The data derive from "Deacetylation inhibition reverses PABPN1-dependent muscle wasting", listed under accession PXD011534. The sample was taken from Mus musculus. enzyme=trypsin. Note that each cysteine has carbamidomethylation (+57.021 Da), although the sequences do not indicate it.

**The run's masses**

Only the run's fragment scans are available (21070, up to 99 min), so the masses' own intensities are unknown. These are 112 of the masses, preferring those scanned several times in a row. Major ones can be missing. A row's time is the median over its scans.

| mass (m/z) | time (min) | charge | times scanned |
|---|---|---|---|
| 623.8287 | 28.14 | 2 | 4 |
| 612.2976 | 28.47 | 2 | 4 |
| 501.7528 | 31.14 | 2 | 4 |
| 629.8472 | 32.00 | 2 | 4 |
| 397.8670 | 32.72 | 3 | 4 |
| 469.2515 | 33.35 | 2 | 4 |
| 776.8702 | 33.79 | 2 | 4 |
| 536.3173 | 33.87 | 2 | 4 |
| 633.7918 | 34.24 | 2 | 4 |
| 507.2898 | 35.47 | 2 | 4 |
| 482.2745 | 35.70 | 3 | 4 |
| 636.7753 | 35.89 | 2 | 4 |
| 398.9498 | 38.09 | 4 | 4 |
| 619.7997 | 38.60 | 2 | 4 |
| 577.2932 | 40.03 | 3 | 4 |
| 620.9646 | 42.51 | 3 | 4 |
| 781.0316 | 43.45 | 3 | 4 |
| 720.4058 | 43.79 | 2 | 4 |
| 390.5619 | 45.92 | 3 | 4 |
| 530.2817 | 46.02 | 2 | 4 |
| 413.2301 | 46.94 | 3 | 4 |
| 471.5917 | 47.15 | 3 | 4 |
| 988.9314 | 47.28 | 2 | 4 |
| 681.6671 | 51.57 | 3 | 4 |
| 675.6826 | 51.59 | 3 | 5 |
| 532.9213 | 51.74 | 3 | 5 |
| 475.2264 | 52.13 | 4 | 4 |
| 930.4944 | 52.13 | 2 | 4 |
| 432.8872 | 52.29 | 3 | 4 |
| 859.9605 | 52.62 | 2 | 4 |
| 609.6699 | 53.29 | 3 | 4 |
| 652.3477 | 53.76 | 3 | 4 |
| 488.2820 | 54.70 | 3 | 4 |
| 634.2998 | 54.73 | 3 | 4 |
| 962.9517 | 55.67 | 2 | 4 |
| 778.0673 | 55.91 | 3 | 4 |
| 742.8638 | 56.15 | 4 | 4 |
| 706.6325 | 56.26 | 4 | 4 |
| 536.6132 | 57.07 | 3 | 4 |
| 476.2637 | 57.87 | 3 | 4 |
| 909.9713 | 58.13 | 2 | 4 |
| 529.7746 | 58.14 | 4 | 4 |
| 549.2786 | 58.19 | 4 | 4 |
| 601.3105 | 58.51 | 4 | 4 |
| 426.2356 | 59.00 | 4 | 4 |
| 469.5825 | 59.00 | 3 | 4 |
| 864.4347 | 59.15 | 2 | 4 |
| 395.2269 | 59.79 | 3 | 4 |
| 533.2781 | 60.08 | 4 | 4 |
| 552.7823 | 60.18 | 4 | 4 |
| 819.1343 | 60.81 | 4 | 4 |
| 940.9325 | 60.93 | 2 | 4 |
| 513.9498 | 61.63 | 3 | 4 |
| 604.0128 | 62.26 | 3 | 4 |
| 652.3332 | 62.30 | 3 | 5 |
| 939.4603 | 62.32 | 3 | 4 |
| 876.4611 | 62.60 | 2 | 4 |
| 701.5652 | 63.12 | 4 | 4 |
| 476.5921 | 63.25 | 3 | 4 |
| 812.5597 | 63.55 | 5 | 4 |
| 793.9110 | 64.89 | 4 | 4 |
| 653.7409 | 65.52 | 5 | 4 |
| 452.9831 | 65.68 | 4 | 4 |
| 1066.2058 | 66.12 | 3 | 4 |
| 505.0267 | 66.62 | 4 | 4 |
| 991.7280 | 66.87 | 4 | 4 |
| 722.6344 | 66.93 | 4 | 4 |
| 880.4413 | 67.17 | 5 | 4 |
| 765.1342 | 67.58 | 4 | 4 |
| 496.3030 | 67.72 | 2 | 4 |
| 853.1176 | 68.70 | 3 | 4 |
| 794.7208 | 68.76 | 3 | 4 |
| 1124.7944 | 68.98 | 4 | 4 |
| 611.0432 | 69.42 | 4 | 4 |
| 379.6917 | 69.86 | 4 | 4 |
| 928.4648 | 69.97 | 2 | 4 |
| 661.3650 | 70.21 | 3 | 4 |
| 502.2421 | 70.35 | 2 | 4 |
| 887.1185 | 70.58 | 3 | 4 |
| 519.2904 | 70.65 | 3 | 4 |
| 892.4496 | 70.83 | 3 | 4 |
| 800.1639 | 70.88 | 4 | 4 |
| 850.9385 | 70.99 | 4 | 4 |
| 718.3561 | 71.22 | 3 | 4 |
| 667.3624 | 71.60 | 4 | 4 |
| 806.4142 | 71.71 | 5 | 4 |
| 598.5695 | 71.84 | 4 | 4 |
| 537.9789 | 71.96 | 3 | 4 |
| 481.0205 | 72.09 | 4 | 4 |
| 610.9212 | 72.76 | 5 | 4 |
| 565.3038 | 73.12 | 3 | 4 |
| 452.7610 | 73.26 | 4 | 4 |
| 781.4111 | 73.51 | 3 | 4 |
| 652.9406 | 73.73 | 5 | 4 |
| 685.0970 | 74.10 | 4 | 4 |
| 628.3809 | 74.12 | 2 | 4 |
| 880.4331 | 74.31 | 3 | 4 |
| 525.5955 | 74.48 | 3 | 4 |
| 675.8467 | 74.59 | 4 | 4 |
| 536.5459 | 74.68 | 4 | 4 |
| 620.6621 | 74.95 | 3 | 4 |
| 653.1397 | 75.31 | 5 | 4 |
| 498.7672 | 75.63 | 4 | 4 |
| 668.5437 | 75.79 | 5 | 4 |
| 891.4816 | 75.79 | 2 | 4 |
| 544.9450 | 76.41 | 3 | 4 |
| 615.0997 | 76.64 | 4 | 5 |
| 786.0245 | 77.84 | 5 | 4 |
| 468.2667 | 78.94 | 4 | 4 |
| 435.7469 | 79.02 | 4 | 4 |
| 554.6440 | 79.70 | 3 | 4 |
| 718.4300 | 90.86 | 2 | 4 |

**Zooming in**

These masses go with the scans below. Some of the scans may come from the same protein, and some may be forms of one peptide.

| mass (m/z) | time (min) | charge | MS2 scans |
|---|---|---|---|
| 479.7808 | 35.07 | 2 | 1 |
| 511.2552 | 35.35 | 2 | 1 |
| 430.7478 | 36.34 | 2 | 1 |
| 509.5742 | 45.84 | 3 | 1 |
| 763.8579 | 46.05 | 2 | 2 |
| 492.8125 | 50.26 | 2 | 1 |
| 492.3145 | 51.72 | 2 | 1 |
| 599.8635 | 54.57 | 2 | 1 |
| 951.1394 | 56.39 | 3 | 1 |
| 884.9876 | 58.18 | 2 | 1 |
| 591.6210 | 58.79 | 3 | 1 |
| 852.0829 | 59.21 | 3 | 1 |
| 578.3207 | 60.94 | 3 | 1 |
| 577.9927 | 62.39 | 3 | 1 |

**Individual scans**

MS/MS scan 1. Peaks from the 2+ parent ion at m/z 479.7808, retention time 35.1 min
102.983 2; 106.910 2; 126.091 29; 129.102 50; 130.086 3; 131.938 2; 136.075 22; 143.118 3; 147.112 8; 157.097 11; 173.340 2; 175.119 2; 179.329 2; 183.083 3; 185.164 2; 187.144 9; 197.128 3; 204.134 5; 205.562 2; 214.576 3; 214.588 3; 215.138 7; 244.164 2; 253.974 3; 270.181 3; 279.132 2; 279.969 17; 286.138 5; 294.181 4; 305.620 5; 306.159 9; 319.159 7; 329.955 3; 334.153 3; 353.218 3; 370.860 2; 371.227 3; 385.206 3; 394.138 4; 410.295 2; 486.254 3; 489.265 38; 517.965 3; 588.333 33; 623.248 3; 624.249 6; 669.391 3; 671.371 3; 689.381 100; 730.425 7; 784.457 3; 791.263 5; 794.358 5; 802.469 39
Possible identities:
1. GVITVK[Acetyl]DGK (high)
Peak annotations:
imm(K(ac)-NH3): 126.091
a2: 129.102
y1-NH3: 130.086
imm(K(ac)): 143.118
y1: 147.112
b2: 157.097
IT-CO internal: 187.144
IT-H2O internal: 197.128
y2: 204.134
IT internal: 215.138
b3: 270.181
K[Acetyl]D internal: 286.138
y3: 319.159
b4-H2O: 353.218
b4: 371.227
VK[Acetyl]D internal: 385.206
TVK[Acetyl]D internal: 486.254
y4: 489.265
y5: 588.333
y6-H2O: 671.371
y6: 689.381
y7-H2O: 784.457
y7: 802.469

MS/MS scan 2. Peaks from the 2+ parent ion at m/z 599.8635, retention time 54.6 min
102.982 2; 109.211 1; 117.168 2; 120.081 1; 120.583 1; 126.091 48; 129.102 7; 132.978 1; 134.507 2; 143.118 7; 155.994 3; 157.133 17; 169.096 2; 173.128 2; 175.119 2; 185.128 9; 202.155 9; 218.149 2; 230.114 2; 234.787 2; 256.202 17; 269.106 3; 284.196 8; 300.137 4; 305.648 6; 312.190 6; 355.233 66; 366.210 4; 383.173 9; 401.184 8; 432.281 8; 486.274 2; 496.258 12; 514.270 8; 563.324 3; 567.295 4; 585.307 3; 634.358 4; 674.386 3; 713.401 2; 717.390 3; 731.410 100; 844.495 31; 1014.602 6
Possible identities:
1. ALK[Acetyl]IPAMTIAK (high)
Peak annotations:
imm(K(ac)-NH3): 126.091
y1-H2O: 129.102
imm(K(ac)): 143.118
a2: 157.133
PA internal: 169.096
b2: 185.128
y2: 218.149
LK[Acetyl]-CO internal: 256.202
LK[Acetyl] internal: 284.196
PAM internal: 300.137
b3: 355.233
y7²⁺: 366.210
PAMT internal: 401.184
y4: 432.281
PAMTI internal: 514.270
y5: 563.324
PAMTIA internal: 585.307
y6: 634.358
y7-H2O: 713.401
y7: 731.410
y8: 844.495
y9: 1014.602

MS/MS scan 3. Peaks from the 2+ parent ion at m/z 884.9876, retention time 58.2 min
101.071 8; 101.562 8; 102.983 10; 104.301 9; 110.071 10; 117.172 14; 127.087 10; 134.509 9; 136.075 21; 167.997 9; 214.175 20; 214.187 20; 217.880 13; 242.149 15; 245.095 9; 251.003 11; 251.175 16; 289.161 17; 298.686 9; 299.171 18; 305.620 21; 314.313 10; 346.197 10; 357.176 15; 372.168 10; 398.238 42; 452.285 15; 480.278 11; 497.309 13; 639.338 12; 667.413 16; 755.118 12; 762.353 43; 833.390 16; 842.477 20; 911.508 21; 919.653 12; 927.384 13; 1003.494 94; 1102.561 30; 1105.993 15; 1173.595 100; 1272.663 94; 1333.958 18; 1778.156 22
Possible identities:
1. VGLQVVAVK[Acetyl]APGFGDNR (high)
Peak annotations:
imm(Q): 101.071
LQ internal: 242.149
y2: 289.161
GLQ internal: 299.171
b4: 398.238
b5-NH3: 480.278
b5: 497.309
b7: 667.413
y7: 762.353
y8: 833.390
y9: 1003.494
y10: 1102.561
y11: 1173.595
y12: 1272.663

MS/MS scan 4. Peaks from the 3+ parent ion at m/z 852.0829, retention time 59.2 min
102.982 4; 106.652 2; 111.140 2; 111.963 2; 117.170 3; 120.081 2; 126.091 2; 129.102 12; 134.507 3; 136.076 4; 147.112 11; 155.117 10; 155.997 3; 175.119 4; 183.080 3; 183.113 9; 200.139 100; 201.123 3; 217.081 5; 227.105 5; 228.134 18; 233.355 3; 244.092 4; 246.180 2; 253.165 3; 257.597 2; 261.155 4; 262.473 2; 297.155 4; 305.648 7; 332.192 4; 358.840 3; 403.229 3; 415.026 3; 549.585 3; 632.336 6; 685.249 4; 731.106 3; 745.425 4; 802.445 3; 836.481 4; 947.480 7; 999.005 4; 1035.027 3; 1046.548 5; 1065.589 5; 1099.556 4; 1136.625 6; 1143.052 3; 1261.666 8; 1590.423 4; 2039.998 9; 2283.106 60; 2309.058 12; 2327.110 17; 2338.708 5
Possible identities:
1. NISEAEEWYK[Acetyl]SKVSDLTQAANK isolated at M+1 (fairly high)
Peak annotations:
imm(K(ac)-NH3): 126.091
y1-H2O: 129.102
imm(Y): 136.076
y1: 147.112
IS-H2O internal: 183.113
a2: 200.139
IS internal: 201.123
SE internal: 217.081
b2: 228.134
y2: 261.155
b3-H2O: 297.155
y3: 332.192
y4: 403.229
y6: 632.336
y7: 745.425
y9: 947.480
y10: 1046.548
y12: 1261.666

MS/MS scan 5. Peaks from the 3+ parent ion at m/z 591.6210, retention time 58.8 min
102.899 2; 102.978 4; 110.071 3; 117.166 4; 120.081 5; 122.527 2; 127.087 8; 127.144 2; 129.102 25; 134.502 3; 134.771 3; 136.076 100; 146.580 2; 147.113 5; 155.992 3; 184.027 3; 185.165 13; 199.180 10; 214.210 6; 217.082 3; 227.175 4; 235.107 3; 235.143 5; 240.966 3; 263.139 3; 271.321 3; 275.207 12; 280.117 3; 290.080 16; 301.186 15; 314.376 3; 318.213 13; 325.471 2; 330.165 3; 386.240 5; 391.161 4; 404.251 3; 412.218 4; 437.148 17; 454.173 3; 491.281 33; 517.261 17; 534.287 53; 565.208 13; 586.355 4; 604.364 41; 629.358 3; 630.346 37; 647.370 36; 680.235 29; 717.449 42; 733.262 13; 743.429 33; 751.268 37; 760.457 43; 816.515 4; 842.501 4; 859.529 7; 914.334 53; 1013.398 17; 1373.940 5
Possible identities:
1. CEFQDAYVLLSEK[Carbamyl]K (fairly high)
Peak annotations:
imm(F): 120.081
y1-H2O: 129.102
imm(Y): 136.076
y1: 147.113
LL-CO internal: 199.180
SE internal: 217.082
LL internal: 227.175
AY internal: 235.107
YV-CO internal: 235.143
YV internal: 263.139
b2: 290.080
y2-NH3: 301.186
y2: 318.213
LSE internal: 330.165
FQD internal: 391.161
b3: 437.148
y4-NH3: 517.261
y4: 534.287
b4: 565.208
y5-H2O: 629.358
y5-NH3: 630.346
y5: 647.370
b5: 680.235
b6-H2O: 733.262
y6-NH3: 743.429
b6: 751.268
y6: 760.457
y7-NH3: 842.501
y7: 859.529
b7: 914.334
b8: 1013.398

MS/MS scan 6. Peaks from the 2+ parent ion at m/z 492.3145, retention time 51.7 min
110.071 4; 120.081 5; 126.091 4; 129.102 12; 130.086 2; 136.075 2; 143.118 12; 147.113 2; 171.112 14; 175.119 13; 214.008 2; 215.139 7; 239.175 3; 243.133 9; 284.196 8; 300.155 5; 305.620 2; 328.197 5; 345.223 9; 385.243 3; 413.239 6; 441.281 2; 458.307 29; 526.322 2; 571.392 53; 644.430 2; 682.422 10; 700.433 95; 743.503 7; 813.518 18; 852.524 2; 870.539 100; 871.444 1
Possible identities:
1. IGIEIIK[Acetyl]R (high)
Peak annotations:
imm(K(ac)-NH3): 126.091
a2: 143.118
b2: 171.112
y1: 175.119
IE-CO internal: 215.139
IE internal: 243.133
b3: 284.196
GIE internal: 300.155
y2-NH3: 328.197
y2: 345.223
a4: 385.243
b4: 413.239
y3-NH3: 441.281
y3: 458.307
b5: 526.322
y4: 571.392
y5-H2O: 682.422
y5: 700.433
y6: 813.518
y7-H2O: 852.524
y7: 870.539

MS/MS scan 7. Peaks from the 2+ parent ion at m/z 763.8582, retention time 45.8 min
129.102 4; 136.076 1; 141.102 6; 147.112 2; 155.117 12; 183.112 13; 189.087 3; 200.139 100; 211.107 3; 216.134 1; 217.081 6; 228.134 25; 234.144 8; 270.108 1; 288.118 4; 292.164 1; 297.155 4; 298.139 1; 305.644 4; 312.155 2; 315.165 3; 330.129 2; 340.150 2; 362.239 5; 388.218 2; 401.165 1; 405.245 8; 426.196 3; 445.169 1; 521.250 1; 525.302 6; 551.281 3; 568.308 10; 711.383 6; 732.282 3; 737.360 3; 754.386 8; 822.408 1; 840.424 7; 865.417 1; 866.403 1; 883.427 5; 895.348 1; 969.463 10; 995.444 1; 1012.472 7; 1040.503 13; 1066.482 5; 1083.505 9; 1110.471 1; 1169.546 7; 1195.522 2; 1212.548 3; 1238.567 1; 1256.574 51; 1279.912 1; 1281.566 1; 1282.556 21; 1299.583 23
Possible identities:
1. NISEAEEWYK[Carbamyl]SK (fairly high)
Peak annotations:
y1-H2O: 129.102
imm(Y): 136.076
y1: 147.112
SE-CO internal: 189.087
a2: 200.139
b2-NH3: 211.107
y2-H2O: 216.134
SE internal: 217.081
b2: 228.134
y2: 234.144
SEA-H2O internal: 270.108
SEA internal: 288.118
b3-H2O: 297.155
b3-NH3: 298.139
b3: 315.165
EAE internal: 330.129
y3-NH3: 388.218
y3: 405.245
b4-H2O: 426.196
EEW internal: 445.169
WYK[Carbamyl] internal: 521.250
y4-NH3: 551.281
y4: 568.308
y5-NH3: 737.360
y5: 754.386
y6-H2O: 865.417
y6-NH3: 866.403
y6: 883.427
y7-NH3: 995.444
y7: 1012.472
y8-NH3: 1066.482
y8: 1083.505
y9-NH3: 1195.522
y9: 1212.548
y10-H2O: 1281.566
y10-NH3: 1282.556
y10: 1299.583

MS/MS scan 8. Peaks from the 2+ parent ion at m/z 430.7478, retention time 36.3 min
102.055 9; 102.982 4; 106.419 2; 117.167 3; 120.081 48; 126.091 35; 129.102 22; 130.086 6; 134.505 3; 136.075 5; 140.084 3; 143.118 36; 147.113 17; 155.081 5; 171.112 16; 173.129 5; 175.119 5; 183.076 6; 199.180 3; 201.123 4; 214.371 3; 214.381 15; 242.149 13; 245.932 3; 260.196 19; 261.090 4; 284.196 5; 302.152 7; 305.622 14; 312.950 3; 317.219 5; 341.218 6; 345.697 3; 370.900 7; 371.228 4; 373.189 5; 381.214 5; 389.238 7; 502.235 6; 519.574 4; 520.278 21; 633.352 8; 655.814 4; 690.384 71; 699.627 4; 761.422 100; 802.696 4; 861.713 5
Possible identities:
1. VAK[Acetyl]MELK (high)
Peak annotations:
imm(E): 102.055
imm(K(ac)-NH3): 126.091
y1-H2O: 129.102
y1-NH3: 130.086
a2: 143.118
y1: 147.113
b2: 171.112
AK[Acetyl] internal: 242.149
y2: 260.196
ME internal: 261.090
K[Acetyl]M internal: 302.152
b3: 341.218
y5²⁺: 345.697
y3-H2O: 371.228
AK[Acetyl]M internal: 373.189
y6²⁺: 381.214
y3: 389.238
AK[Acetyl]ME internal: 502.235
y4: 520.278
y5: 690.384
y6: 761.422

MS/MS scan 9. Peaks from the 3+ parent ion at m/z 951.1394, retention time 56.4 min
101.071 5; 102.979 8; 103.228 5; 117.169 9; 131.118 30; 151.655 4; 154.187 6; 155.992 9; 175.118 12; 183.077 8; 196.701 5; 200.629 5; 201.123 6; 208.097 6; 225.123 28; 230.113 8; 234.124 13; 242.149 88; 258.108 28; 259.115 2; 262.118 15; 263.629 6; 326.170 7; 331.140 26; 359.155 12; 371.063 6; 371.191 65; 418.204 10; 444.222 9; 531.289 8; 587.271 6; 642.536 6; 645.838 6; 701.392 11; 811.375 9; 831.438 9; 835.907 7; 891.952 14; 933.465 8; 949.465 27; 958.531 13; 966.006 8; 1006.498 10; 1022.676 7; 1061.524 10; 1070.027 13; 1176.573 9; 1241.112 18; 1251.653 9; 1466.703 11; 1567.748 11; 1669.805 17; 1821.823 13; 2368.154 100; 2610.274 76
Possible identities:
1. IQEITEQLDITTSEYEKEK[Acetyl]LNER (fairly high)
Peak annotations:
imm(Q): 101.071
y1: 175.118
b2-NH3: 225.123
QE-CO internal: 230.113
b2: 242.149
QE internal: 258.108
TEQ internal: 359.155
b3: 371.191
y3: 418.204
y4: 531.289
y5: 701.392
y7: 958.531
y20²⁺: 1241.112
y11: 1466.703
y12: 1567.748
y19: 2368.154
y21: 2610.274

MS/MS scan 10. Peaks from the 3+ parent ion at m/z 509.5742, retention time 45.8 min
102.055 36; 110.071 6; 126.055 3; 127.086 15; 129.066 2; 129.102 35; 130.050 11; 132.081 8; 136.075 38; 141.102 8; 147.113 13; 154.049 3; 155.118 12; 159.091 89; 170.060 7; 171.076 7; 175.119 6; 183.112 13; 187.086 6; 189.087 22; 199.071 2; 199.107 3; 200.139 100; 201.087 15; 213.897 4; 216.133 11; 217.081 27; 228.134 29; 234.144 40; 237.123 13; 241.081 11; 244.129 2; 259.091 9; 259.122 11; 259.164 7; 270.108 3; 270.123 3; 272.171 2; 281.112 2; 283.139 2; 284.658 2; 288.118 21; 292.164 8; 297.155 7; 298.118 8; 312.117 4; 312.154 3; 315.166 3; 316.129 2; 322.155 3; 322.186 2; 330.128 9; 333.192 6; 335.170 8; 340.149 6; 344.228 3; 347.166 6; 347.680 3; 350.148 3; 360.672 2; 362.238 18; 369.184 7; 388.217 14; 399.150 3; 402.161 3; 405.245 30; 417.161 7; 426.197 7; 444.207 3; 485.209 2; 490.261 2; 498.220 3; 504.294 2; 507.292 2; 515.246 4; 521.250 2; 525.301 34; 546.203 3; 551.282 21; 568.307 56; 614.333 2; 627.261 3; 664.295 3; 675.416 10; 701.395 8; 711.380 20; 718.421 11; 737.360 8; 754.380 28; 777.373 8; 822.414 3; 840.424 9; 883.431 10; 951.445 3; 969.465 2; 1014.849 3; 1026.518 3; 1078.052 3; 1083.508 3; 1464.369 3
The same neutral mass as scan 7, at another charge and at about the same time. Recurring here: scan 7's b3, y1, y2, y3, y4, y5, y6 and y8.
Possible identities:
1. NISEAEEWYK[Carbamyl]SK (fairly high)
Peak annotations:
imm(E): 102.055
y1-H2O: 129.102
imm(Y): 136.075
y1: 147.113
imm(W): 159.091
SE-CO internal: 189.087
SE-H2O internal: 199.071
a2: 200.139
EA internal: 201.087
y2-H2O: 216.133
SE internal: 217.081
b2: 228.134
y2: 234.144
EE-H2O internal: 241.081
EE internal: 259.091
SEA-H2O internal: 270.108
y4²⁺: 284.658
SEA internal: 288.118
b3-H2O: 297.155
EW-H2O internal: 298.118
EAE-H2O internal: 312.117
b3: 315.166
EW internal: 316.129
WY-CO internal: 322.155
EAE internal: 330.128
YK[Carbamyl] internal: 335.170
WY internal: 350.148
y5-NH3²⁺: 369.184
y3-NH3: 388.217
y3: 405.245
SEAE internal: 417.161
b4-H2O: 426.197
b4: 444.207
b5-NH3: 498.220
b5: 515.246
WYK[Carbamyl] internal: 521.250
y4-NH3: 551.282
y4: 568.307
b6-NH3: 627.261
y5-NH3: 737.360
y5: 754.380
y6: 883.431
y8: 1083.508

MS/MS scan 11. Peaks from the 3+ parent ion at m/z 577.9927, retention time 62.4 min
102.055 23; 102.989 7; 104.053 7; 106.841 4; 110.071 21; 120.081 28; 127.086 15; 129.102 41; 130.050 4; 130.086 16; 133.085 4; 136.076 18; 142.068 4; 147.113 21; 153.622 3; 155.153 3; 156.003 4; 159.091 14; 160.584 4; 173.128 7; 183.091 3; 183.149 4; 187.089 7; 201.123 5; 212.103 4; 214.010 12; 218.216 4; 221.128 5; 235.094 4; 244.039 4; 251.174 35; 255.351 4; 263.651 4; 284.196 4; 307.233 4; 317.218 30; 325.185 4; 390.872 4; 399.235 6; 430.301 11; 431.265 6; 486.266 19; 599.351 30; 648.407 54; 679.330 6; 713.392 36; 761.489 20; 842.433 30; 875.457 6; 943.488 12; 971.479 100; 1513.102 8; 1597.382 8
Possible identities:
1. RIESLNEEIAFLK[Acetyl]K (high)
Peak annotations:
imm(E): 102.055
imm(F): 120.081
b2-NH3²⁺: 127.086
y1-H2O: 129.102
y1-NH3: 130.086
y1: 147.113
SL-CO internal: 173.128
SL internal: 201.123
LK[Acetyl] internal: 284.196
y2: 317.218
b3: 399.235
y3: 430.301
FLK[Acetyl] internal: 431.265
b4: 486.266
b5: 599.351
y5: 648.407
b6: 713.392
y6: 761.489
b7: 842.433
a8: 943.488
b8: 971.479

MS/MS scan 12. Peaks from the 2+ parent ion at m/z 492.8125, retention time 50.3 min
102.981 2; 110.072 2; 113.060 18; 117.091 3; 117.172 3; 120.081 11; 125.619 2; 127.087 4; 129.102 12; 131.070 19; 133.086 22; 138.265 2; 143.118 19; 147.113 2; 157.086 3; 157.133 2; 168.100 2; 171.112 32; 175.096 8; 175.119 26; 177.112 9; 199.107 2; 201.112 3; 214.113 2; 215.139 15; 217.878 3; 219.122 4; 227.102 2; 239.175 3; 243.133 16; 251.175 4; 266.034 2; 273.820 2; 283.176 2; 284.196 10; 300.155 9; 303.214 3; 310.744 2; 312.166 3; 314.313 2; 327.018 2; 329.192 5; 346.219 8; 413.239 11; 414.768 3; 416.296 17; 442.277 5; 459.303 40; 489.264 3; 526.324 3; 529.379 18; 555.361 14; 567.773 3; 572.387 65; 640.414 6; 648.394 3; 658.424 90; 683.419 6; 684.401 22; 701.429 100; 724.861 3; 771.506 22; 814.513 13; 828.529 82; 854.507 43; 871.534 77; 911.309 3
Relative to scan 6, the neutral mass is about 1.00 Da heavier. Recurring here: scan 6's b2, b3, b4, b5 and y1. Shifted by that mass: that scan's y2 to 346.219, y3 to 459.303, y4 to 572.387, y5 to 701.429, y6 to 814.513.
Possible identities:
1. IGIEIIK[Carbamyl]R (fairly high)
Peak annotations:
a2: 143.118
b2: 171.112
y1: 175.119
IE-CO internal: 215.139
IE internal: 243.133
b3: 284.196
GIE internal: 300.155
y2-NH3: 329.192
y2: 346.219
b4: 413.239
y3-NH3: 442.277
y3: 459.303
b5: 526.324
y4-NH3: 555.361
y4: 572.387
y5-H2O: 683.419
y5-NH3: 684.401
y5: 701.429
y6: 814.513
y7-NH3: 854.507
y7: 871.534

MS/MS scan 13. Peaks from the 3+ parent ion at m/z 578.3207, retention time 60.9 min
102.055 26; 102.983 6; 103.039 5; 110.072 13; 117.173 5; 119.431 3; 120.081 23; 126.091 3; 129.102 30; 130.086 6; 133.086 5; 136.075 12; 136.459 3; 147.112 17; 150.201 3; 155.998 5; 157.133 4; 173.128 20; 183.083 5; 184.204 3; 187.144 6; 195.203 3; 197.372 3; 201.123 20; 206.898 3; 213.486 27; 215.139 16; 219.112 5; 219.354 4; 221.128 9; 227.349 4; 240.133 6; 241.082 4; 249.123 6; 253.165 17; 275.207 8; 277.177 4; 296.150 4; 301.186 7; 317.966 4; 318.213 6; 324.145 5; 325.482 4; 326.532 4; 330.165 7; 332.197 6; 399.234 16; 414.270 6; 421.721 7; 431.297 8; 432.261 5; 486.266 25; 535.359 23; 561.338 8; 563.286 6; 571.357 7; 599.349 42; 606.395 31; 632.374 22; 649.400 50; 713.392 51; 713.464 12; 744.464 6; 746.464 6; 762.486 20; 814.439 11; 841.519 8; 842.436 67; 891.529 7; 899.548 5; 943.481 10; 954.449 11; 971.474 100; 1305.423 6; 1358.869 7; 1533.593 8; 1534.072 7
Compared with scan 11, this peptide measures about 0.98 Da heavier. The peaks in common include scan 11's b3, b4, b5, b6, b7, b8 and y1. Shifted by that mass: that scan's y5 to 649.400, y6 to 762.486.
Possible identities:
1. RIESLNEEIAFLK[Carbamyl]K (fairly high)
Peak annotations:
imm(E): 102.055
imm(F): 120.081
y1-H2O: 129.102
y1-NH3: 130.086
y1: 147.112
SL-CO internal: 173.128
SL internal: 201.123
AF internal: 219.112
b2-NH3: 253.165
y2-NH3: 301.186
y2: 318.213
IES internal: 330.165
IAF internal: 332.197
b3: 399.234
y3-NH3: 414.270
b7²⁺: 421.721
y3: 431.297
FLK[Carbamyl] internal: 432.261
b4: 486.266
y4-NH3: 561.338
a5: 571.357
b5: 599.349
y5-NH3: 632.374
y5: 649.400
b6: 713.392
y6: 762.486
a7: 814.439
b7: 842.436
y7: 891.529
a8: 943.481
b8-NH3: 954.449
b8: 971.474

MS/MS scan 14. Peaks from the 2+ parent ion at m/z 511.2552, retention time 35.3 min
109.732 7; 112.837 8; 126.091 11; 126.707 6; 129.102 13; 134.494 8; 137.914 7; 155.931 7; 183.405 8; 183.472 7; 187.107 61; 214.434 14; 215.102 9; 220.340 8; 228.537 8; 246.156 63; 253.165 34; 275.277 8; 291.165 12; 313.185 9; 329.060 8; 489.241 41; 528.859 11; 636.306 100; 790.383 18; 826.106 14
Possible identities:
1. DVK[Acetyl]FGADAR isolated at M+1 (fairly high)
Peak annotations:
imm(K(ac)-NH3): 126.091
a2: 187.107
b2: 215.102
y2: 246.156
y5: 489.241
y6: 636.306

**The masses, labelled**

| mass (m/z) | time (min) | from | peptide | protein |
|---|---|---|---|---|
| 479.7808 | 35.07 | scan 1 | GVITVK[Acetyl]DGK | Hspd1 |
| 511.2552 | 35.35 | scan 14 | DVK[Acetyl]FGADAR isolated at M+1 | Hspd1 |
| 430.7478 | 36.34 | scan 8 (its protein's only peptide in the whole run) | VAK[Acetyl]MELK | Acad10 (rests on one peptide) |
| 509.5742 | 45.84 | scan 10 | NISEAEEWYK[Carbamyl]SK | Des |
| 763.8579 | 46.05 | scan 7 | NISEAEEWYK[Carbamyl]SK | Des |
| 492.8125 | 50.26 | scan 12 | IGIEIIK[Carbamyl]R | Hspd1 |
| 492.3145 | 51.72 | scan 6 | IGIEIIK[Acetyl]R | Hspd1 |
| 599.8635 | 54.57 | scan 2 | ALK[Acetyl]IPAMTIAK | Hspd1 |
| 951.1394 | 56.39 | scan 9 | IQEITEQLDITTSEYEKEK[Acetyl]LNER | Hspd1 |
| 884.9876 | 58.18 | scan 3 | VGLQVVAVK[Acetyl]APGFGDNR | Hspd1 |
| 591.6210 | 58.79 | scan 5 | CEFQDAYVLLSEK[Carbamyl]K | Hspd1 |
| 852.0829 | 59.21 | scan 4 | NISEAEEWYK[Acetyl]SKVSDLTQAANK isolated at M+1 | Des |
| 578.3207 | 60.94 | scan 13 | RIESLNEEIAFLK[Carbamyl]K | Des |
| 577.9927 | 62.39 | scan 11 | RIESLNEEIAFLK[Acetyl]K | Des |

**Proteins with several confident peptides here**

- Scans 1, 2, 3, 5, 6, 9, 12 and 14: 7 peptides of 60 kDa heat shock protein, mitochondrial (Hspd1, P63038). These scans cover residues 29-37, 197-205, 237-250, 293-309, 371-393 and 463-481 of its 573 residues.
- Scans 4, 7, 10, 11 and 13: 3 peptides of Desmin (Des, P31001). These scans cover residues 227-240 and 287-308 of its 469 residues.